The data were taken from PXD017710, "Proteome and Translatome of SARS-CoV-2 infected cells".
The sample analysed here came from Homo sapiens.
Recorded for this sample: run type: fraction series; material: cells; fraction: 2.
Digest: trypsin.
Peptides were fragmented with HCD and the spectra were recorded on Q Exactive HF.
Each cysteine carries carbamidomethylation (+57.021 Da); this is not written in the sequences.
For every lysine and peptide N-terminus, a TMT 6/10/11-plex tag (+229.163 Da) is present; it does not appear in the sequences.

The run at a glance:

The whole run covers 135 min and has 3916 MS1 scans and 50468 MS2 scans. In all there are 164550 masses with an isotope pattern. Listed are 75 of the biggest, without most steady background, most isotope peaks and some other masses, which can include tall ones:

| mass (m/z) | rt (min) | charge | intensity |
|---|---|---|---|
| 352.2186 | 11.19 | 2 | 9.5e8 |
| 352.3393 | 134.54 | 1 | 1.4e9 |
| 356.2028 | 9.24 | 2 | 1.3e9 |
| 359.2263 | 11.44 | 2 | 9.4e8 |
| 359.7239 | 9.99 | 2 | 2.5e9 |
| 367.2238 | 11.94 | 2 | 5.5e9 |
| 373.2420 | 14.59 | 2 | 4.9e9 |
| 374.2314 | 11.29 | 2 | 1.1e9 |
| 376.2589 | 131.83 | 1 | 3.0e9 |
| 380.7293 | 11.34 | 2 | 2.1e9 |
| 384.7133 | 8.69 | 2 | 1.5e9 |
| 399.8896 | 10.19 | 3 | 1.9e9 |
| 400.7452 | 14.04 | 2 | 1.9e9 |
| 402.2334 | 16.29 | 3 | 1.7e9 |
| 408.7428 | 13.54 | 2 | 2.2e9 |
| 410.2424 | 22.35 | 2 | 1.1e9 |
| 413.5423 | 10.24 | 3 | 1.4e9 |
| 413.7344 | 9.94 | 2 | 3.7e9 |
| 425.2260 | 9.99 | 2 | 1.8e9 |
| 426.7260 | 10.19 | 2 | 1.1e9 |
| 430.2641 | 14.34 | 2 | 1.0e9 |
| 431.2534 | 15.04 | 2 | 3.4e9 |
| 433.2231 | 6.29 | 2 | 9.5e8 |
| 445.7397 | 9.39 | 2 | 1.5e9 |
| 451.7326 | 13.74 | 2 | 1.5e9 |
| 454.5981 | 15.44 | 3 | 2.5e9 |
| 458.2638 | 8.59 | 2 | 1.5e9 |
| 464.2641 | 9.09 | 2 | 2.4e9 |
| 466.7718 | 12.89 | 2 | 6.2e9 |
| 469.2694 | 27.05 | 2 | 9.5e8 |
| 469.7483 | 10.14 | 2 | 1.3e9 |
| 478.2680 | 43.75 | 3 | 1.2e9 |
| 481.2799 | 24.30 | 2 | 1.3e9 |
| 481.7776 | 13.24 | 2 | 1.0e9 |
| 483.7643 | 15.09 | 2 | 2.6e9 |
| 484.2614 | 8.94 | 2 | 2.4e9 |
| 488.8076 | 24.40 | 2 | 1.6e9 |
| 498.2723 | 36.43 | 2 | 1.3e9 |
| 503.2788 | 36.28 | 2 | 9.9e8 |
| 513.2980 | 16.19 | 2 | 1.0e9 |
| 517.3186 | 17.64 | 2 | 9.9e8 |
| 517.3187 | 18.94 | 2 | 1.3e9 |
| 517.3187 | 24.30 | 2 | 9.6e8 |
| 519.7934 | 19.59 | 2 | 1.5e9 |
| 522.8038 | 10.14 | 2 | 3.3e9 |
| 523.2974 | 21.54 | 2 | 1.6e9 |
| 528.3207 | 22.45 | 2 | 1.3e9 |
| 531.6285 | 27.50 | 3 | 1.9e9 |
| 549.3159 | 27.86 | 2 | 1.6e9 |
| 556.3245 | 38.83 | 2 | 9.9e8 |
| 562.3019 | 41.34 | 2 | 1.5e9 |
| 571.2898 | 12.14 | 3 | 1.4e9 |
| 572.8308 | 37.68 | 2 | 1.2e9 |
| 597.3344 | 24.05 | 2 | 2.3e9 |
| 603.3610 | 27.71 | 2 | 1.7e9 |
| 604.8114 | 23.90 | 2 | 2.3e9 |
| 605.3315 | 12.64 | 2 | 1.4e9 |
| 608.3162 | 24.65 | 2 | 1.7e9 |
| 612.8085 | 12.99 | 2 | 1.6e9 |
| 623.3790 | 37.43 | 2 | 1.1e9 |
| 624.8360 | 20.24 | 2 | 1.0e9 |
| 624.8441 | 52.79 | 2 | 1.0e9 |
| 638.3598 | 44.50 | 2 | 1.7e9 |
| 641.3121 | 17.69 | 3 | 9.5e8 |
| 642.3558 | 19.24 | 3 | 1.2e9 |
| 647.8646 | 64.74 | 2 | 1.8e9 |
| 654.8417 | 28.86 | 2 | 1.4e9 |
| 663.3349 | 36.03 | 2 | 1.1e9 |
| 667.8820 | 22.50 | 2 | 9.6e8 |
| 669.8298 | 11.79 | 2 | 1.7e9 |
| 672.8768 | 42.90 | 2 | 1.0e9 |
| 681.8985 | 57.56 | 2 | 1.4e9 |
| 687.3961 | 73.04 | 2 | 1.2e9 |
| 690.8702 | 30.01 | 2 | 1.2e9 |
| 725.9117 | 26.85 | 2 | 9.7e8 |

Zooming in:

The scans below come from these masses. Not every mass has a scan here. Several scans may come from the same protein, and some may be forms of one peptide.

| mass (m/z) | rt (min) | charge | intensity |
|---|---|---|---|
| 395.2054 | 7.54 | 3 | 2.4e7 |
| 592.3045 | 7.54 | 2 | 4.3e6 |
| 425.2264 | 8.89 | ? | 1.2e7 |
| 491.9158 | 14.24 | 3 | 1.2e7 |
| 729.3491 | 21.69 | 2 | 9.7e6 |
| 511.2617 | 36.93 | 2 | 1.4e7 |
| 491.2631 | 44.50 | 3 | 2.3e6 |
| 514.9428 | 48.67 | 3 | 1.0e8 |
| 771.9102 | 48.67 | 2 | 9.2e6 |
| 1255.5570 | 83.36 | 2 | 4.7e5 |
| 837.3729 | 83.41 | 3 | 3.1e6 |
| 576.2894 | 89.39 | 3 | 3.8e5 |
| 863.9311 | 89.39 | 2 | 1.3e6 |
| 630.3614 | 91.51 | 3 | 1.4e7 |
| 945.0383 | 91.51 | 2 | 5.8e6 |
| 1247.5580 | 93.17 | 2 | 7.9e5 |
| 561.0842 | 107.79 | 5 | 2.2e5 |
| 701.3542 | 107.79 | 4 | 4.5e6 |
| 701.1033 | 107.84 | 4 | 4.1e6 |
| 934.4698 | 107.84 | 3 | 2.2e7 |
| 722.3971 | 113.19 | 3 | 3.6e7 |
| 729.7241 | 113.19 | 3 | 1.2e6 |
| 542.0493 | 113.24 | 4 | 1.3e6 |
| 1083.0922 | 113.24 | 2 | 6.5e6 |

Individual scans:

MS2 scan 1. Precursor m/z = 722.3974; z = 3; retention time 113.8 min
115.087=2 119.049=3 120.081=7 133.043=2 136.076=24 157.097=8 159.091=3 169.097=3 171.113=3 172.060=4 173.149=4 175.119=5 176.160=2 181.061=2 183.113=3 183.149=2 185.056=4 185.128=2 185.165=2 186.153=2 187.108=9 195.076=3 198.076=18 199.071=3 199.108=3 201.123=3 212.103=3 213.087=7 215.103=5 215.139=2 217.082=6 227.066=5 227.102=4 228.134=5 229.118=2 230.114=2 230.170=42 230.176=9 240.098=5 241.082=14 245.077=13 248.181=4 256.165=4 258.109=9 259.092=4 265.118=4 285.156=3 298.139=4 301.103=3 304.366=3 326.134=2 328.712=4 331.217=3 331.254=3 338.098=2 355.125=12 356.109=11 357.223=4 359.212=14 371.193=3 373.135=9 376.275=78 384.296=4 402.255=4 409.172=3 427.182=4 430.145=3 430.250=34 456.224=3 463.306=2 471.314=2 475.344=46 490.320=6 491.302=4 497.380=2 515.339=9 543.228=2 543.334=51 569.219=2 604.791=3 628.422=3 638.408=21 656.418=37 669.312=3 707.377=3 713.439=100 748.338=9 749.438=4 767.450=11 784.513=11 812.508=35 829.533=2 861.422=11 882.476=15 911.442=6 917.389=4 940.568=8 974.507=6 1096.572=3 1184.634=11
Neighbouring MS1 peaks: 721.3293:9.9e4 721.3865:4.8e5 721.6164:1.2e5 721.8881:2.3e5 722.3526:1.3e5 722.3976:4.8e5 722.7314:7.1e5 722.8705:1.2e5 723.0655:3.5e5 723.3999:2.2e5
Peptide candidates: {"EALLGVQEDVDEYVK": "confident"}
Peak annotations: 376.275: y1+ | 475.344: y2+ | 638.408: y3+ | 767.450: y4+ | 882.476: y5+ | 1096.572: y7+ | 359.212: b1+ | 430.250: b2+ | 543.334: b3+ | 656.418: b4+ | 713.439: b5+ | 812.508: b6+ | 940.568: b7+ | 1184.634: b9+ | 749.438: y4-H2O+ | 331.217: a1+ | 402.255: a2+ | 515.339: a3+ | 628.422: a4+ | 784.513: a6+ | 157.097: GV internal | 171.113: LG internal | 185.128: AL internal | 187.108: DV-CO internal | 215.103: DV internal | 217.082: ED-CO internal | 227.066: ED-H2O internal | 228.134: VQ internal | 230.114: QE-CO internal | 240.098: QE-H2O internal | 245.077: ED internal | 258.109: QE internal | 285.156: GVQ internal | 355.125: QED-H2O internal | 373.135: QED internal | 136.076: imm. Y | 230.170: whole tag

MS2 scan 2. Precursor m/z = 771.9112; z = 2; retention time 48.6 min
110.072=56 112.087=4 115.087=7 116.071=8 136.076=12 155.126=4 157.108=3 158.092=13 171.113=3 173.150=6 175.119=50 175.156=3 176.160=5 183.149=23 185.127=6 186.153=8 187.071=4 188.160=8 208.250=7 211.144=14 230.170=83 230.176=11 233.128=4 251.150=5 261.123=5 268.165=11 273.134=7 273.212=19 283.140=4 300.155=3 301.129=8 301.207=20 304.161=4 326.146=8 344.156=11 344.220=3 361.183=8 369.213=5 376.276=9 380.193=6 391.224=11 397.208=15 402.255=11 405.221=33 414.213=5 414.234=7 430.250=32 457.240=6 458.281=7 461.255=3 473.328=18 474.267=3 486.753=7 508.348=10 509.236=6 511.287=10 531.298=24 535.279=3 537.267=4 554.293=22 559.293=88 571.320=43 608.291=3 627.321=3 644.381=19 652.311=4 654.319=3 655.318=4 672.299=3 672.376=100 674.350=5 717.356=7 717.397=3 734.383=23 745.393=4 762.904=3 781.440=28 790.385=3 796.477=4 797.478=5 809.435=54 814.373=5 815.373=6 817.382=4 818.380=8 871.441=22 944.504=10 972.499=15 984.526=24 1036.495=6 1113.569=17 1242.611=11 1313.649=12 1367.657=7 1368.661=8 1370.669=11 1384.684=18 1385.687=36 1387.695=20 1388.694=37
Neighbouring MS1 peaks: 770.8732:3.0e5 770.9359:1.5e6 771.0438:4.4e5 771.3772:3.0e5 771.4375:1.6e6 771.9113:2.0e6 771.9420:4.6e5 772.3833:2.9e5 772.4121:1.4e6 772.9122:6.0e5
Peptide candidates: {"AEELHYPLGER": "confident"}
Peak annotations: 175.119: y1+ | 304.161: y2+ | 361.183: y3+ | 474.267: y4+ | 571.320: y5+ | 734.383: y6+ | 871.441: y7+ | 984.526: y8+ | 1113.569: y9+ | 1242.611: y10+ | 301.207: b1+ | 430.250: b2+ | 559.293: b3+ | 672.376: b4+ | 809.435: b5+ | 405.221: b5++ | 972.499: b6+ | 486.753: b6++ | 535.279: b7++ | 157.108: y1-H2O+ | 158.092: y1-NH3+ | 344.156: y3-NH3+ | 457.240: y4-NH3+ | 554.293: y5-NH3+ | 717.356: y6-NH3+ | 273.212: a1+ | 402.255: a2+ | 531.298: a3+ | 644.381: a4+ | 781.440: a5+ | 944.504: a6+ | 762.904: prec-H2O++ | 171.113: LG internal | 183.149: PL-CO internal | 187.071: GE internal | 211.144: PL internal | 233.128: YP-CO internal | 251.150: LH internal | 261.123: YP internal | 268.165: PLG internal | 273.134: HY-CO internal | 300.155: LGE internal | 301.129: HY internal | 380.193: ELH internal | 397.208: PLGE internal | 414.213: LHY internal | 509.236: EELH internal | 110.072: imm. H | 112.087: imm. R-NH3 | 136.076: imm. Y | 230.170: whole tag

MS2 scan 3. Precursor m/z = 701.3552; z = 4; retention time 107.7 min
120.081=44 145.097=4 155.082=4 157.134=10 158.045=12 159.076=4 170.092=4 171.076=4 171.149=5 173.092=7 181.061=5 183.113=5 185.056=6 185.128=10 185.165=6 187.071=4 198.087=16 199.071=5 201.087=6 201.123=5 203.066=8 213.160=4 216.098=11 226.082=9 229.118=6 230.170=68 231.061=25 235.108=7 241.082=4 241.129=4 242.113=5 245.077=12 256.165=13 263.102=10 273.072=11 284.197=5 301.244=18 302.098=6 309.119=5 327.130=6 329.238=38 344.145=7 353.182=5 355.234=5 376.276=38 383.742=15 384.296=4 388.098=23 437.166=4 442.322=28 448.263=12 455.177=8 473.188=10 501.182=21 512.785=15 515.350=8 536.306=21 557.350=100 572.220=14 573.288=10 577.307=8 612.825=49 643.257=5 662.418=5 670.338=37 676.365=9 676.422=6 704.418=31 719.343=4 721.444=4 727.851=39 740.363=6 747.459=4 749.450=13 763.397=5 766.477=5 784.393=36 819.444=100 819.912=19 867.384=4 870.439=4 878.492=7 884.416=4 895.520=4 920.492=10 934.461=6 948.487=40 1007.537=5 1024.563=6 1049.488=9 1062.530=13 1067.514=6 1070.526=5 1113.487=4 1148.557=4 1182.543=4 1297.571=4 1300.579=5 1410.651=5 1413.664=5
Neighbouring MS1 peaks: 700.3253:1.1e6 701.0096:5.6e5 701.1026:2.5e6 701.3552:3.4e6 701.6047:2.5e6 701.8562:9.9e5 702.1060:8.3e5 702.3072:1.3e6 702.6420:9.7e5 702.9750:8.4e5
Peptide candidates: {"VIDFDENTALDDAEEESFRK selected as M+1": "confident"}
Peak annotations: 376.276: y1+ | 766.477: y4+ | 383.742: y4++ | 256.165: y4+++ | 895.520: y5+ | 448.263: y5++ | 1024.563: y6+ | 512.785: y6++ | 577.307: y7++ | 612.825: y8++ | 670.338: y9++ | 727.851: y10++ | 784.393: y11++ | 819.912: y12++ | 870.439: y13++ | 1049.488: y16++ | 329.238: b1+ | 442.322: b2+ | 557.350: b3+ | 704.418: b4+ | 819.444: b5+ | 948.487: b6+ | 1062.530: b7+ | 515.350: y2-NH3+ | 662.418: y3-NH3+ | 749.450: y4-NH3+ | 878.492: y5-NH3+ | 1007.537: y6-NH3+ | 719.343: y10-NH3++ | 301.244: a1+ | 676.422: a4+ | 920.492: a6+ | 934.461: prec+++ | 145.097: TA-CO internal | 155.082: TA-H2O internal | 157.134: AL-CO internal | 159.076: DA-CO internal | 173.092: TA internal | 185.128: AL internal | 187.071: DA internal | 198.087: NT-H2O internal | 201.087: AE internal | 201.123: ID-CO internal | 203.066: DD-CO internal | 216.098: NT internal | 229.118: ID internal | 231.061: DD internal | 235.108: SF internal | 245.077: DE internal | 263.102: DF internal | 302.098: DDA internal | 344.145: LDD internal | 120.081: imm. F | 230.170: whole tag

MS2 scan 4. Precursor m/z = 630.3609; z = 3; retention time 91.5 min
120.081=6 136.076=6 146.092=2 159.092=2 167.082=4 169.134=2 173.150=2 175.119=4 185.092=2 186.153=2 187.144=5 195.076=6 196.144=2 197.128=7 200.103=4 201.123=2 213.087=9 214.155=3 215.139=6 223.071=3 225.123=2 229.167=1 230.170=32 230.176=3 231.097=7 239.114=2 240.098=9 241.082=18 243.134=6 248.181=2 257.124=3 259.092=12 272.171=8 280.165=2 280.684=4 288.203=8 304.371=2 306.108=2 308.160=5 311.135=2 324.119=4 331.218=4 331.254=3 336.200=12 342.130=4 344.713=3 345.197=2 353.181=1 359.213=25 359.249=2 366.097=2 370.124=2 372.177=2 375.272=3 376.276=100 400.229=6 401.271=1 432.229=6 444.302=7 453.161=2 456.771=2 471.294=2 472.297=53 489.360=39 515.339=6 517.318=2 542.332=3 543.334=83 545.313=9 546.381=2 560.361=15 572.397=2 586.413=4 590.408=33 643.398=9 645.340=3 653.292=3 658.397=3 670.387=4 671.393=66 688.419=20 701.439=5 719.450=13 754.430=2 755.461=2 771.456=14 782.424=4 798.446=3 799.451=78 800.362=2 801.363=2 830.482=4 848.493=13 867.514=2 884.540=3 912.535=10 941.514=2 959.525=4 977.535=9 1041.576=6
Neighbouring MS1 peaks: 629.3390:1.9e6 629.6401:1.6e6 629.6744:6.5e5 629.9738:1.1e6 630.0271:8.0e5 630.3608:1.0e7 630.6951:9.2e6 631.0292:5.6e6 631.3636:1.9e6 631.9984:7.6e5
Peptide candidates: {"ELAQQIEEETIK": "confident"}
Peak annotations: 376.276: y1+ | 489.360: y2+ | 590.408: y3+ | 719.450: y4+ | 848.493: y5+ | 977.535: y6+ | 359.213: b1+ | 472.297: b2+ | 543.334: b3+ | 671.393: b4+ | 799.451: b5+ | 912.535: b6+ | 1041.576: b7+ | 359.249: y1-NH3+ | 572.397: y3-H2O+ | 701.439: y4-H2O+ | 830.482: y5-H2O+ | 959.525: y6-H2O+ | 782.424: b5-NH3+ | 331.218: a1+ | 444.302: a2+ | 515.339: a3+ | 643.398: a4+ | 771.456: a5+ | 884.540: a6+ | 187.144: TI-CO internal | 197.128: TI-H2O internal | 200.103: AQ internal | 213.087: ET-H2O internal | 215.139: TI internal | 225.123: IE-H2O internal | 231.097: ET internal | 241.082: EE-H2O internal | 243.134: IE internal | 257.124: QQ internal | 259.092: EE internal | 372.177: IEE internal | 230.170: whole tag

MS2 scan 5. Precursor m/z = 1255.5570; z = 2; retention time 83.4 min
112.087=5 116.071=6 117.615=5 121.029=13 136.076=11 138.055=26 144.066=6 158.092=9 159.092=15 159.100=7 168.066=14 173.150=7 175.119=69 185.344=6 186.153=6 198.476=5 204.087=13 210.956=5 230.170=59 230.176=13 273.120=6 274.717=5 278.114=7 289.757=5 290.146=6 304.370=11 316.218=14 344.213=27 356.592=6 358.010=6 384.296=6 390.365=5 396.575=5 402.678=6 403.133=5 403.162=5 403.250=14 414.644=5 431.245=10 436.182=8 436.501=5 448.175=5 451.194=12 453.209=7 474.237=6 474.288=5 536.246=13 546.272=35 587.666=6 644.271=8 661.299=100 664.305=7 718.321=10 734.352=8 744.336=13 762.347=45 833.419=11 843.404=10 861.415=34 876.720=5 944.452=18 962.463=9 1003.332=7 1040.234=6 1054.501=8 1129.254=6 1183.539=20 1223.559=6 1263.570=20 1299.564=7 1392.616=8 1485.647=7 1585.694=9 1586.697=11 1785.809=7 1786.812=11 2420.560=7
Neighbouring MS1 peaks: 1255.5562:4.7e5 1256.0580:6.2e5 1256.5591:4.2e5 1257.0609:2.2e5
Peptide candidates: {"NSDDTVTWDEYNIQM(ox)YDR": "confident"}
Peak annotations: 175.119: y1+ | 290.146: y2+ | 453.209: y3+ | 344.213: b1+ | 431.245: b2+ | 546.272: b3+ | 661.299: b4+ | 762.347: b5+ | 861.415: b6+ | 962.463: b7+ | 1263.570: b9+ | 1392.616: b10+ | 158.092: y1-NH3+ | 273.120: y2-NH3+ | 436.182: y3-NH3+ | 536.246: y4-CH4SO+ | 664.305: y5-CH4SO+ | 1054.501: y8-CH4SO+ | 1183.539: y9-CH4SO+ | 1585.694: y12-CH4SO+ | 1785.809: y14-CH4SO+ | 644.271: b4-NH3+ | 744.336: b5-H2O+ | 843.404: b6-H2O+ | 944.452: b7-H2O+ | 316.218: a1+ | 403.250: a2+ | 734.352: a5+ | 833.419: a6+ | 1223.559: prec-CH4SO++ | 278.114: YN internal | 403.162: TWD internal | 112.087: imm. R-NH3 | 136.076: imm. Y | 159.092: imm. W | 230.170: whole tag | 1586.697: y12-CH4SO+ M+1 | 1786.812: y14-CH4SO+ M+1

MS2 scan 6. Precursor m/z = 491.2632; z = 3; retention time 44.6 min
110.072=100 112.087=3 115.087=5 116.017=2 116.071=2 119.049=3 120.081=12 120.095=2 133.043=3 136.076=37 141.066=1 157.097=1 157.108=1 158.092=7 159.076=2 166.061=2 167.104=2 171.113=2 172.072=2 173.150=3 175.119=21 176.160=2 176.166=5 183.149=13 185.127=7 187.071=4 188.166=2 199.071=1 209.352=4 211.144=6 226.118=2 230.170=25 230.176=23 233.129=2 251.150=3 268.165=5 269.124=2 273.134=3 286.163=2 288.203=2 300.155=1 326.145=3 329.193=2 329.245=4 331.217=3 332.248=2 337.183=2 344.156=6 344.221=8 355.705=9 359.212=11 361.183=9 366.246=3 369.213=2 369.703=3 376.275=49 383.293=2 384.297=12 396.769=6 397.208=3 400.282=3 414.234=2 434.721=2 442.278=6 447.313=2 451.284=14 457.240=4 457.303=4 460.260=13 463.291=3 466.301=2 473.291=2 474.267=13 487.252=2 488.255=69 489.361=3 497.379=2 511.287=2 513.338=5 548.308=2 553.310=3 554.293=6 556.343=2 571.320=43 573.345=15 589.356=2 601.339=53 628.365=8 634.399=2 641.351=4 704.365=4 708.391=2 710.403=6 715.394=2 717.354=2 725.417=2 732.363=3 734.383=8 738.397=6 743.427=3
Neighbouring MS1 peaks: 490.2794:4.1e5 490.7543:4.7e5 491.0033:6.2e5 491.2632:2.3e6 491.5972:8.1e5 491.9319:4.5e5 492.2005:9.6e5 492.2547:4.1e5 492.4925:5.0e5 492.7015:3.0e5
Against scan 2, the neutral mass is about 71.04 Da lighter. Shared peaks include scan 2's y1+, y3+, y4+, y5+ and y6+. Shifted by that mass, divided by the ion's charge: that scan's b2+ to 359.212 (b1+ here), b3+ to 488.255 (b2+ here), b4+ to 601.339 (b3+ here), b5+ to 738.397 (b4+ here), b5++ to 369.703 (b4++ here).
Peptide candidates: {"EELHYPLGER": "confident"}
Peak annotations: 175.119: y1+ | 361.183: y3+ | 474.267: y4+ | 571.320: y5+ | 286.163: y5++ | 734.383: y6+ | 359.212: b1+ | 488.255: b2+ | 601.339: b3+ | 738.397: b4+ | 369.703: b4++ | 157.108: y1-H2O+ | 158.092: y1-NH3+ | 344.156: y3-NH3+ | 457.240: y4-NH3+ | 553.310: y5-H2O+ | 554.293: y5-NH3+ | 717.354: y6-NH3+ | 331.217: a1+ | 460.260: a2+ | 573.345: a3+ | 710.403: a4+ | 159.076: GE-CO internal | 171.113: LG internal | 183.149: PL-CO internal | 187.071: GE internal | 211.144: PL internal | 251.150: LH internal | 268.165: PLG internal | 300.155: LGE internal | 397.208: PLGE internal | 110.072: imm. H | 112.087: imm. R-NH3 | 136.076: imm. Y | 230.170: whole tag

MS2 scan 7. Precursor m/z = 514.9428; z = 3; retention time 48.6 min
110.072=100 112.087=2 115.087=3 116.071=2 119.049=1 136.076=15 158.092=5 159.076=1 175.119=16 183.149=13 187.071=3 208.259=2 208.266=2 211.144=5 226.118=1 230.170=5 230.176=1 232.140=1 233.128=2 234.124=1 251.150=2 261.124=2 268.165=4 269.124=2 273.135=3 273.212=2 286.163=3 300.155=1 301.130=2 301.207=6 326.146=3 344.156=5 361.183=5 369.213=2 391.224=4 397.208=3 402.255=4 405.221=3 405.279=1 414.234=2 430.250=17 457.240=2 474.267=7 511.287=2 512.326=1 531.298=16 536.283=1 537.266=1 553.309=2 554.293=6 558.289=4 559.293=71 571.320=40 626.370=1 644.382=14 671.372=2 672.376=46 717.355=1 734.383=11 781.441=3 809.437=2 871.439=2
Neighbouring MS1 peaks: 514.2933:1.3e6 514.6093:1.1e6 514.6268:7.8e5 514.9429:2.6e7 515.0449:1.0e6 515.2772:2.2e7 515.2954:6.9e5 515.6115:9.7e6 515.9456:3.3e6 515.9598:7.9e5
Same neutral mass as scan 2, at another charge and at about the same time. Shared peaks include scan 2's b5+, b5++, y1+, y3+, y4+, y5+, y6+ and y7+.
Peptide candidates: {"AEELHYPLGER": "confident"}
Peak annotations: 175.119: y1+ | 361.183: y3+ | 474.267: y4+ | 571.320: y5+ | 286.163: y5++ | 734.383: y6+ | 871.439: y7+ | 301.207: b1+ | 430.250: b2+ | 559.293: b3+ | 672.376: b4+ | 809.437: b5+ | 405.221: b5++ | 158.092: y1-NH3+ | 344.156: y3-NH3+ | 457.240: y4-NH3+ | 553.309: y5-H2O+ | 554.293: y5-NH3+ | 717.355: y6-NH3+ | 273.212: a1+ | 402.255: a2+ | 531.298: a3+ | 644.382: a4+ | 781.441: a5+ | 159.076: GE-CO internal | 183.149: PL-CO internal | 187.071: GE internal | 211.144: PL internal | 233.128: YP-CO internal | 251.150: LH internal | 261.124: YP internal | 268.165: PLG internal | 273.135: HY-CO internal | 300.155: LGE internal | 301.130: HY internal | 397.208: PLGE internal | 110.072: imm. H | 112.087: imm. R-NH3 | 136.076: imm. Y | 230.170: whole tag

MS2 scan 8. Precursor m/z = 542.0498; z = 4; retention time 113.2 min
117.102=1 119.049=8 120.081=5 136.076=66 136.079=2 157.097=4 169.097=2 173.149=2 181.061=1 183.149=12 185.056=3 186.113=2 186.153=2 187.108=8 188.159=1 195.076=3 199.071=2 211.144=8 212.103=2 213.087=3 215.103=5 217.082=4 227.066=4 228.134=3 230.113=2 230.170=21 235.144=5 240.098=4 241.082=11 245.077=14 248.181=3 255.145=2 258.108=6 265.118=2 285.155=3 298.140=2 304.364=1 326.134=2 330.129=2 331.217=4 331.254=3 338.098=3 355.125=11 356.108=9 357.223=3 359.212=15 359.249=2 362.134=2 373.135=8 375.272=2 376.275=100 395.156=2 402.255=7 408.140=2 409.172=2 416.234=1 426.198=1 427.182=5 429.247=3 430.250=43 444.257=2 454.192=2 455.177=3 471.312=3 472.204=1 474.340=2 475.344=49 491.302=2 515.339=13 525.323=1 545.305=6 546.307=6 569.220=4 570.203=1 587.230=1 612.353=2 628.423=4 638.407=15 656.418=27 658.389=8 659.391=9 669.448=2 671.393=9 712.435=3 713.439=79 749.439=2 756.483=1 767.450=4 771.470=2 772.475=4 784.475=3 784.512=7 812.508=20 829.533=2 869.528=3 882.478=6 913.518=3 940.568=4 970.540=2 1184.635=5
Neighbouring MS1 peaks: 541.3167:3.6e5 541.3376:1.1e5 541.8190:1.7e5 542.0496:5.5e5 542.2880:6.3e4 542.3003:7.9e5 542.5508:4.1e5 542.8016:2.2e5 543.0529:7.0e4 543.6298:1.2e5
Same neutral mass as scan 1, in a different charge state. Recurring here: scan 1's b6+, b7+, b9+, y1+, y2+, y3+, y4+ and y5+.
Peptide candidates: {"EALLGVQEDVDEYVK": "confident"}
Peak annotations: 376.275: y1+ | 475.344: y2+ | 638.407: y3+ | 767.450: y4+ | 882.478: y5+ | 359.212: b1+ | 430.250: b2+ | 656.418: b4+ | 713.439: b5+ | 812.508: b6+ | 940.568: b7+ | 1184.635: b9+ | 359.249: y1-NH3+ | 749.439: y4-H2O+ | 525.323: b3-H2O+ | 331.217: a1+ | 402.255: a2+ | 515.339: a3+ | 628.423: a4+ | 784.512: a6+ | 157.097: GV internal | 187.108: DV-CO internal | 215.103: DV internal | 217.082: ED-CO internal | 227.066: ED-H2O internal | 228.134: VQ internal | 230.113: QE-CO internal | 240.098: QE-H2O internal | 245.077: ED internal | 258.108: QE internal | 285.155: GVQ internal | 330.129: DVD internal | 355.125: QED-H2O internal | 373.135: QED internal | 408.140: DEY internal | 472.204: VQED internal | 136.076: imm. Y | 230.170: whole tag

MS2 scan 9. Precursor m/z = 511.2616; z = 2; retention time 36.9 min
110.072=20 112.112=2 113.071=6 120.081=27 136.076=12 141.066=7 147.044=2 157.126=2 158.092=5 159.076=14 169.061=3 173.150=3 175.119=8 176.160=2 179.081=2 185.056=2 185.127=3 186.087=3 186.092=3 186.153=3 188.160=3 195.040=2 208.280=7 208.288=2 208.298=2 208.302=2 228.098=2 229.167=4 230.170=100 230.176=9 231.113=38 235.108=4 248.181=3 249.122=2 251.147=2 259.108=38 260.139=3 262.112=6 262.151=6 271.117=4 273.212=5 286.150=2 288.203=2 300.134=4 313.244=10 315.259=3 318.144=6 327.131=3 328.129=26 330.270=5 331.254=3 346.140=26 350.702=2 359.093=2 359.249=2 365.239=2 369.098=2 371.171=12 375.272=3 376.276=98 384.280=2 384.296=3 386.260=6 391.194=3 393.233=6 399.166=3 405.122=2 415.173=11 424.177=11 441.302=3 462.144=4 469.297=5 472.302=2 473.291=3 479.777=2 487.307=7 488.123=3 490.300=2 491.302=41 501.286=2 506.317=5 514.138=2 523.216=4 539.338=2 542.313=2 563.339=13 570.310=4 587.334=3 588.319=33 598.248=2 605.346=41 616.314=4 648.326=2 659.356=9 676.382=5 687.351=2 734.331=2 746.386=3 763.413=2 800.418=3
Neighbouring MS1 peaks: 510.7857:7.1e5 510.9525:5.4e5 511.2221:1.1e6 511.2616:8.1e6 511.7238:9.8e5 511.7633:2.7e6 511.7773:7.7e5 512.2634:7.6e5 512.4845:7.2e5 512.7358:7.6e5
Peptide candidates: unidentified

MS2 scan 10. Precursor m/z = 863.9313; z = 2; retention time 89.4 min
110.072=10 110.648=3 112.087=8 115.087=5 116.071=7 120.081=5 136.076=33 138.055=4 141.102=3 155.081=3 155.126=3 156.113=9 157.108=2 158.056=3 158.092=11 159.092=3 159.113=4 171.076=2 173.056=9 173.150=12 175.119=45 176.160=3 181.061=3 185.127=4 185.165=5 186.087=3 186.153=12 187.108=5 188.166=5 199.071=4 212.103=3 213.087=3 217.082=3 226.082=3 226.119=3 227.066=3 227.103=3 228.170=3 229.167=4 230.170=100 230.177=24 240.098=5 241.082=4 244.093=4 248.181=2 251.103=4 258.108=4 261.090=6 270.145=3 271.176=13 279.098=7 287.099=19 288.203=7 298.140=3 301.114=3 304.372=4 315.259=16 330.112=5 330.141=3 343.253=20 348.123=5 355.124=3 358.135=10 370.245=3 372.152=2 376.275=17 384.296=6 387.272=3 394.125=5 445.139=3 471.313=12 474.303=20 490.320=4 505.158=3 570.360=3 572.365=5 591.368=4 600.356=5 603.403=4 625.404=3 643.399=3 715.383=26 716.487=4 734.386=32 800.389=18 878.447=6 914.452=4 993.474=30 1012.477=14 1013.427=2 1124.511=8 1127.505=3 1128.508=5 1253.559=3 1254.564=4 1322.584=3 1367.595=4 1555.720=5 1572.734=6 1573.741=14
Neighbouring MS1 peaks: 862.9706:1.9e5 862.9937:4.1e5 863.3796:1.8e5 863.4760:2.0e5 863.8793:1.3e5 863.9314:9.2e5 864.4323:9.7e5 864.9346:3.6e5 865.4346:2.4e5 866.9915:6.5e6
Peptide candidates: {"LQEDYDMESVLR": "confident"}
Peak annotations: 175.119: y1+ | 288.203: y2+ | 387.272: y3+ | 474.303: y4+ | 734.386: y6+ | 1012.477: y8+ | 1127.505: y9+ | 343.253: b1+ | 471.313: b2+ | 600.356: b3+ | 715.383: b4+ | 878.447: b5+ | 993.474: b6+ | 1124.511: b7+ | 1253.559: b8+ | 157.108: y1-H2O+ | 158.092: y1-NH3+ | 271.176: y2-NH3+ | 370.245: y3-NH3+ | 1322.584: b9-H2O+ | 315.259: a1+ | 572.365: a3+ | 330.112: MES-H2O internal | 348.123: MES internal | 394.125: DYD internal | 112.087: imm. R-NH3 | 136.076: imm. Y | 230.170: whole tag | 1254.564: b8+ M+1

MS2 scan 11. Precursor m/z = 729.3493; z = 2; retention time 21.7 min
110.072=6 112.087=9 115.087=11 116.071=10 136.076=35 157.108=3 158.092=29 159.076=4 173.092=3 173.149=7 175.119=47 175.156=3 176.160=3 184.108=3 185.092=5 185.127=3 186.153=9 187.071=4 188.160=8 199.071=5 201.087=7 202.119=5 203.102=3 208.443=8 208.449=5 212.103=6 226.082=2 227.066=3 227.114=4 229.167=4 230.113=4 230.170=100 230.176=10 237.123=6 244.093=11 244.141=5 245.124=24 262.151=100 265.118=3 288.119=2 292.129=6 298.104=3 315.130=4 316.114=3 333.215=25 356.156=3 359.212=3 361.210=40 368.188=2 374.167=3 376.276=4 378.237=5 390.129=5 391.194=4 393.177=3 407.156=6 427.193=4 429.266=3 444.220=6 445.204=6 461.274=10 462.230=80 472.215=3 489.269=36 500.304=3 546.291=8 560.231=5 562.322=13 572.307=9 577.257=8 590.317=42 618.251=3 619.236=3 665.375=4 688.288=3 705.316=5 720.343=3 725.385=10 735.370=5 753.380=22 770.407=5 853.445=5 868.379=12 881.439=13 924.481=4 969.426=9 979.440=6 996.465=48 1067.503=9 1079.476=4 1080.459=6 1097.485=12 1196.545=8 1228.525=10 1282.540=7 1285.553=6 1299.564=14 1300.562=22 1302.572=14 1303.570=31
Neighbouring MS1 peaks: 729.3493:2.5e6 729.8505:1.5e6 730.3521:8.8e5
Peptide candidates: {"MQTYQDAESR": "confident"}
Peak annotations: 175.119: y1+ | 262.151: y2+ | 391.194: y3+ | 462.230: y4+ | 577.257: y5+ | 705.316: y6+ | 868.379: y7+ | 969.426: y8+ | 1097.485: y9+ | 361.210: b1+ | 489.269: b2+ | 590.317: b3+ | 753.380: b4+ | 881.439: b5+ | 996.465: b6+ | 1067.503: b7+ | 1196.545: b8+ | 157.108: y1-H2O+ | 158.092: y1-NH3+ | 244.141: y2-H2O+ | 245.124: y2-NH3+ | 374.167: y3-NH3+ | 444.220: y4-H2O+ | 445.204: y4-NH3+ | 560.231: y5-NH3+ | 688.288: y6-NH3+ | 1079.476: y9-H2O+ | 1080.459: y9-NH3+ | 572.307: b3-H2O+ | 735.370: b4-H2O+ | 979.440: b6-NH3+ | 333.215: a1+ | 461.274: a2+ | 562.322: a3+ | 725.385: a4+ | 853.445: a5+ | 720.343: prec-H2O++ | 159.076: DA-CO internal | 173.092: AE-CO internal | 187.071: DA internal | 201.087: AE internal | 202.119: QT-CO internal | 212.103: QT-H2O internal | 230.113: QT internal | 237.123: TY-CO internal | 244.093: QD internal | 265.118: TY internal | 288.119: AES internal | 292.129: YQ internal | 298.104: DAE-H2O internal | 315.130: QDA internal | 316.114: DAE internal | 393.177: QTY internal | 407.156: YQD internal | 112.087: imm. R-NH3 | 136.076: imm. Y | 230.170: whole tag

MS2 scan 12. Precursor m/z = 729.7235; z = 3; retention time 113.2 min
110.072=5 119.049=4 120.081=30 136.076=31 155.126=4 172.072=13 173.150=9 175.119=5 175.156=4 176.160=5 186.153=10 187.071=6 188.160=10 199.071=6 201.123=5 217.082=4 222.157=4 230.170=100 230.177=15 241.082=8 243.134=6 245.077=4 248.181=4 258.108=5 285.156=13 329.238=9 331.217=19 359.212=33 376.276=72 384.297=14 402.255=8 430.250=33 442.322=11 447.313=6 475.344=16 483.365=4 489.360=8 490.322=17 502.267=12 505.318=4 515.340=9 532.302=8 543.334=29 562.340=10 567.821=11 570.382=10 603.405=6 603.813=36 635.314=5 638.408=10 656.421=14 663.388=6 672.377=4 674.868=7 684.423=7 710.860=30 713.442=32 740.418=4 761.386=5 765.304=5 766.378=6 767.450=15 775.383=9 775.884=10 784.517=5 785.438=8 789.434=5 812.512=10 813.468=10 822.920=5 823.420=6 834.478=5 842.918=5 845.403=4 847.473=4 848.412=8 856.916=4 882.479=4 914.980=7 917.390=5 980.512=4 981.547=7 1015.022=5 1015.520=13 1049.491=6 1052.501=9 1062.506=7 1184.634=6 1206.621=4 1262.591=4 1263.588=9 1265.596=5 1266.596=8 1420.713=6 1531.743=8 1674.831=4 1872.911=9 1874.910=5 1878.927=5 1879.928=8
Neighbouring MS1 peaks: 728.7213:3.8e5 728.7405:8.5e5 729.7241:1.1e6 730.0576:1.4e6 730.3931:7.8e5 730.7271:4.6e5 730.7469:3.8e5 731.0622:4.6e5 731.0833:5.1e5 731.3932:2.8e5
Compared with scan 1, the neutral mass is about 21.98 Da heavier. The peaks in common include that scan's b4+, b5+, b6+, y1+, y2+, y3+, y4+ and y5+. Moved by the same mass: that scan's b9+ to 1206.621.
Peptide candidates: {"EALLGVQEDVDEYVK + a sodium ion in place of a proton (+21.982 Da) (site open)": "fairly confident"}
Peak annotations: 376.276: y1+ | 475.344: y2+ | 638.408: y3+ | 767.450: y4+ | 882.479: y5+ | 981.547: y6+ | 1531.743: y11+ | 766.378: y11++ | 822.920: y12++ | 914.980: y14++ | 359.212: b1+ | 430.250: b2+ | 543.334: b3+ | 656.421: b4+ | 713.442: b5+ | 812.512: b6+ | 1206.621: b9+ | 1420.713: b11+ | 331.217: a1+ | 402.255: a2+ | 515.340: a3+ | 784.517: a6+ | 285.156: GVQ internal | 136.076: imm. Y | 230.170: whole tag | 823.420: y12++ M+1

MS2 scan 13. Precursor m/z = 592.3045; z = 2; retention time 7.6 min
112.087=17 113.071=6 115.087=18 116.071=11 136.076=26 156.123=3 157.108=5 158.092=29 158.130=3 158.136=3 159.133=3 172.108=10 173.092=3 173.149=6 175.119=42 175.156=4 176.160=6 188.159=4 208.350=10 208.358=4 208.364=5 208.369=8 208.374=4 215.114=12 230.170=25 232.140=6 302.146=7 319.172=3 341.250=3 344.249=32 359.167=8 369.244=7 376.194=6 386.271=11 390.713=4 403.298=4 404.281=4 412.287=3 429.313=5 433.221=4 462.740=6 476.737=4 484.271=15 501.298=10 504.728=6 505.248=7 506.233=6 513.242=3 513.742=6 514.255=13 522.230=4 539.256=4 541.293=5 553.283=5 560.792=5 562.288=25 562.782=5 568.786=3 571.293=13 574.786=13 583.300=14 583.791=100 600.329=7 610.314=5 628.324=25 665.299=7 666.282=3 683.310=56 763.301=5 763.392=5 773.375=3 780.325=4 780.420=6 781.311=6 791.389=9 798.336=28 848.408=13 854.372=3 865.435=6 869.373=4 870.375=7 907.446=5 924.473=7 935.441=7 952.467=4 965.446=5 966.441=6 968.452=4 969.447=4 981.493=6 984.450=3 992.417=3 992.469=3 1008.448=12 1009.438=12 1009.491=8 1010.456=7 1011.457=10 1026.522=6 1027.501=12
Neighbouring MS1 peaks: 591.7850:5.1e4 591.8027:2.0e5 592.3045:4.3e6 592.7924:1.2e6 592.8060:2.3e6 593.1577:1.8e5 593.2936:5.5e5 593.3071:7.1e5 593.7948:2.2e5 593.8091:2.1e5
Peptide candidates: {"RDGSYGSGR": "confident"}
Peak annotations: 175.119: y1+ | 232.140: y2+ | 319.172: y3+ | 376.194: y4+ | 539.256: y5+ | 683.310: y7+ | 798.336: y8+ | 386.271: b1+ | 501.298: b2+ | 865.435: b6+ | 433.221: b6++ | 952.467: b7+ | 476.737: b7++ | 1009.491: b8+ | 505.248: b8++ | 157.108: y1-H2O+ | 158.092: y1-NH3+ | 215.114: y2-NH3+ | 302.146: y3-NH3+ | 359.167: y4-NH3+ | 522.230: y5-NH3+ | 665.299: y7-H2O+ | 666.282: y7-NH3+ | 780.325: y8-H2O+ | 781.311: y8-NH3+ | 484.271: b2-NH3+ | 541.293: b3-NH3+ | 628.324: b4-NH3+ | 791.389: b5-NH3+ | 848.408: b6-NH3+ | 935.441: b7-NH3+ | 992.469: b8-NH3+ | 924.473: a7+ | 981.493: a8+ | 583.300: prec-H2O++ | 583.791: prec-NH3++ | 112.087: imm. R-NH3 | 136.076: imm. Y | 230.170: whole tag

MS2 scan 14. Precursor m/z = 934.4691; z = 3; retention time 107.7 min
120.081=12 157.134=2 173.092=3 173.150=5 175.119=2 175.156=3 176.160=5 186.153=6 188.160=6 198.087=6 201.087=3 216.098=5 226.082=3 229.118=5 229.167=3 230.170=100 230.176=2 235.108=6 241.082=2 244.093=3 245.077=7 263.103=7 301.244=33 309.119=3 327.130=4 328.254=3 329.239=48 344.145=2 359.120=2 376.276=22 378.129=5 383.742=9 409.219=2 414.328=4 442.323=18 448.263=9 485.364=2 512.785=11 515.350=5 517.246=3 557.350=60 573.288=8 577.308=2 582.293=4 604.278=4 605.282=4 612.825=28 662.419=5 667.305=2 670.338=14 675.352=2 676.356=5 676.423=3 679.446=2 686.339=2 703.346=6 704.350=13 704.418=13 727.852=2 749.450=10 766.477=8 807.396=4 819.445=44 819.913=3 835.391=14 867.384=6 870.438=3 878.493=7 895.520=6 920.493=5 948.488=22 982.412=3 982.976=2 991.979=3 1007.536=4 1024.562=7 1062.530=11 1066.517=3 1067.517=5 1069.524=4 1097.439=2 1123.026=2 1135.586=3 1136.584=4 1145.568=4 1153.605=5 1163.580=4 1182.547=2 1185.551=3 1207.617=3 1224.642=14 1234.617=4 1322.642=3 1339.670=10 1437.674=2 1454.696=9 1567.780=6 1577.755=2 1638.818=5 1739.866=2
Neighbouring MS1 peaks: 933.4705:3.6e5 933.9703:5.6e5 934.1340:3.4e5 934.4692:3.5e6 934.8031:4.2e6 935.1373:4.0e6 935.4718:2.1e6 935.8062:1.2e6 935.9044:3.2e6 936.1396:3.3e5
Peptide candidates: {"VIDFDENTALDDAEEESFRK": "confident"}
Peak annotations: 376.276: y1+ | 679.446: y3+ | 766.477: y4+ | 383.742: y4++ | 895.520: y5+ | 448.263: y5++ | 1024.562: y6+ | 512.785: y6++ | 1153.605: y7+ | 577.308: y7++ | 1224.642: y8+ | 612.825: y8++ | 1339.670: y9+ | 670.338: y9++ | 1454.696: y10+ | 727.852: y10++ | 1567.780: y11+ | 1638.818: y12+ | 819.913: y12++ | 1739.866: y13+ | 870.438: y13++ | 991.979: y15++ | 1123.026: y17++ | 329.239: b1+ | 442.323: b2+ | 557.350: b3+ | 704.418: b4+ | 819.445: b5+ | 948.488: b6+ | 1062.530: b7+ | 1163.580: b8+ | 1234.617: b9+ | 1577.755: b12+ | 515.350: y2-NH3+ | 662.419: y3-NH3+ | 749.450: y4-NH3+ | 878.493: y5-NH3+ | 1007.536: y6-NH3+ | 1135.586: y7-H2O+ | 1136.584: y7-NH3+ | 1207.617: y8-NH3+ | 1322.642: y9-NH3+ | 1437.674: y10-NH3+ | 982.976: y15-H2O++ | 1145.568: b8-H2O+ | 301.244: a1+ | 414.328: a2+ | 676.423: a4+ | 920.493: a6+ | 173.092: TA internal | 198.087: NT-H2O internal | 201.087: AE internal | 216.098: NT internal | 226.082: EN-H2O internal | 229.118: ID internal | 235.108: SF internal | 244.093: EN internal | 245.077: DE internal | 263.103: DF internal | 344.145: LDD internal | 359.120: DEN internal | 378.129: DFD internal | 120.081: imm. F | 230.170: whole tag

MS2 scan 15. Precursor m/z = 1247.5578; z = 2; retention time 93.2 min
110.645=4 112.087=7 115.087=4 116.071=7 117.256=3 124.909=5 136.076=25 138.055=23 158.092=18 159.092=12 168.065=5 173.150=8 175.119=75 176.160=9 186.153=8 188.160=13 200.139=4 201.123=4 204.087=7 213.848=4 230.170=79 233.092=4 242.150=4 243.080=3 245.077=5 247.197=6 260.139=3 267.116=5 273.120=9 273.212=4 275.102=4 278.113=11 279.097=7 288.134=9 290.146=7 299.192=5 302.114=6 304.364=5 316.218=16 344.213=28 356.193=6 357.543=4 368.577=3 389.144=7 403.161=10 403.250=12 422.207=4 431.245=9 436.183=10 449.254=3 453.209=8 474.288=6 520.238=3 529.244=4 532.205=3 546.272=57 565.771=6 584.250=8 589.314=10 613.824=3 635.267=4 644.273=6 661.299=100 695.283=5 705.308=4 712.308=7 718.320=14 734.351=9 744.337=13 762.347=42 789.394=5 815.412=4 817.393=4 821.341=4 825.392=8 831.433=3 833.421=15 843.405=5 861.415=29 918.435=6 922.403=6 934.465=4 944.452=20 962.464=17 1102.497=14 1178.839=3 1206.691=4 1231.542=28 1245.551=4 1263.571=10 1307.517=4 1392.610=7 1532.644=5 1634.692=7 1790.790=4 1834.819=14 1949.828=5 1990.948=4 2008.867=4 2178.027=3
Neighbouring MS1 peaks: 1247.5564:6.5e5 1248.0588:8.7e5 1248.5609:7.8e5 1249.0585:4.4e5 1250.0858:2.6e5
Relative to scan 5, the neutral mass is about 16.00 Da lighter. Recurring here: that scan's b5+, b6+, b7+, b9+, b10+, y1+, y2+ and y3+.
Peptide candidates: {"NSDDTVTWDEYNIQMYDR": "confident"}
Peak annotations: 175.119: y1+ | 290.146: y2+ | 453.209: y3+ | 584.250: y4+ | 712.308: y5+ | 825.392: y6+ | 1102.497: y8+ | 1231.542: y9+ | 1532.644: y11+ | 344.213: b1+ | 431.245: b2+ | 546.272: b3+ | 661.299: b4+ | 762.347: b5+ | 861.415: b6+ | 962.464: b7+ | 1263.571: b9+ | 1392.610: b10+ | 158.092: y1-NH3+ | 273.120: y2-NH3+ | 436.183: y3-NH3+ | 695.283: y5-NH3+ | 922.403: y7-NH3+ | 529.244: b3-NH3+ | 644.273: b4-NH3+ | 744.337: b5-H2O+ | 843.405: b6-H2O+ | 944.452: b7-H2O+ | 1245.551: b9-H2O+ | 316.218: a1+ | 403.250: a2+ | 734.351: a5+ | 833.421: a6+ | 934.465: a7+ | 201.123: TV internal | 242.150: IQ internal | 245.077: DE internal | 260.139: TW-CO internal | 278.113: YN internal | 279.097: YD internal | 288.134: TW internal | 302.114: WD internal | 356.193: NIQ internal | 403.161: TWD internal | 520.238: EYNI internal | 532.205: TWDE internal | 112.087: imm. R-NH3 | 136.076: imm. Y | 159.092: imm. W | 230.170: whole tag

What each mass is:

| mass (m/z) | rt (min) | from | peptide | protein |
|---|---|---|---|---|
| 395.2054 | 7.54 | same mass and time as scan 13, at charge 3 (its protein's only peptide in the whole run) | RDGSYGSGR | SRSF4 (rests on one peptide) |
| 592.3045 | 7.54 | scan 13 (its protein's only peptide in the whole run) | RDGSYGSGR | SRSF4 (rests on one peptide) |
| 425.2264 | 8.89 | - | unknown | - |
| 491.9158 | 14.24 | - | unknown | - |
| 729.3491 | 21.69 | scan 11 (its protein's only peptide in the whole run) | MQTYQDAESR | NT5DC2 (rests on one peptide) |
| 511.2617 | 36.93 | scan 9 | unknown | - |
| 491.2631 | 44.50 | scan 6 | EELHYPLGER | RCN2 |
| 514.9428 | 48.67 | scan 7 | AEELHYPLGER | RCN2 |
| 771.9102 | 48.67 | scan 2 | AEELHYPLGER | RCN2 |
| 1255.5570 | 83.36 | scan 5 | NSDDTVTWDEYNIQM(ox)YDR | RCN2 |
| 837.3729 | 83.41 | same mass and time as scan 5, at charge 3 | NSDDTVTWDEYNIQM(ox)YDR | RCN2 |
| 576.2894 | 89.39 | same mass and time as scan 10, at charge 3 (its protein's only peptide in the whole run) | LQEDYDMESVLR | SERPINB9 (rests on one peptide) |
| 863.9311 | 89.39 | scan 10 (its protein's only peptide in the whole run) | LQEDYDMESVLR | SERPINB9 (rests on one peptide) |
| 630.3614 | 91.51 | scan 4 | ELAQQIEEETIK | DDX23 |
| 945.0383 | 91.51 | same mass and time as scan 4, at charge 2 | ELAQQIEEETIK | DDX23 |
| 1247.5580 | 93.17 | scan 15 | NSDDTVTWDEYNIQMYDR | RCN2 |
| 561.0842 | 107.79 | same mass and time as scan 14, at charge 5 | VIDFDENTALDDAEEESFRK | RCN2 |
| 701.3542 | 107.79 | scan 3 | VIDFDENTALDDAEEESFRK selected as M+1 | RCN2 |
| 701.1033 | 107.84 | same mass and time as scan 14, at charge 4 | VIDFDENTALDDAEEESFRK | RCN2 |
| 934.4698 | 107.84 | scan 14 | VIDFDENTALDDAEEESFRK | RCN2 |
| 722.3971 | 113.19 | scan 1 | EALLGVQEDVDEYVK | RCN2 |
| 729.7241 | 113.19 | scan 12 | EALLGVQEDVDEYVK with a sodium ion in place of a proton (+21.982 Da) (unlocalised) | RCN2 |
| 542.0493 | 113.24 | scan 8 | EALLGVQEDVDEYVK | RCN2 |
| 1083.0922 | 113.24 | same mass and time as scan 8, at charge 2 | EALLGVQEDVDEYVK | RCN2 |

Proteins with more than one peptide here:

- Scans 1, 2, 3, 5, 6, 7, 8, 12, 14 and 15: 5 peptides of Reticulocalbin-2 (RCN2, Q14257). These scans cover residues 25-35, 42-56 and 112-149 of its 317 residues.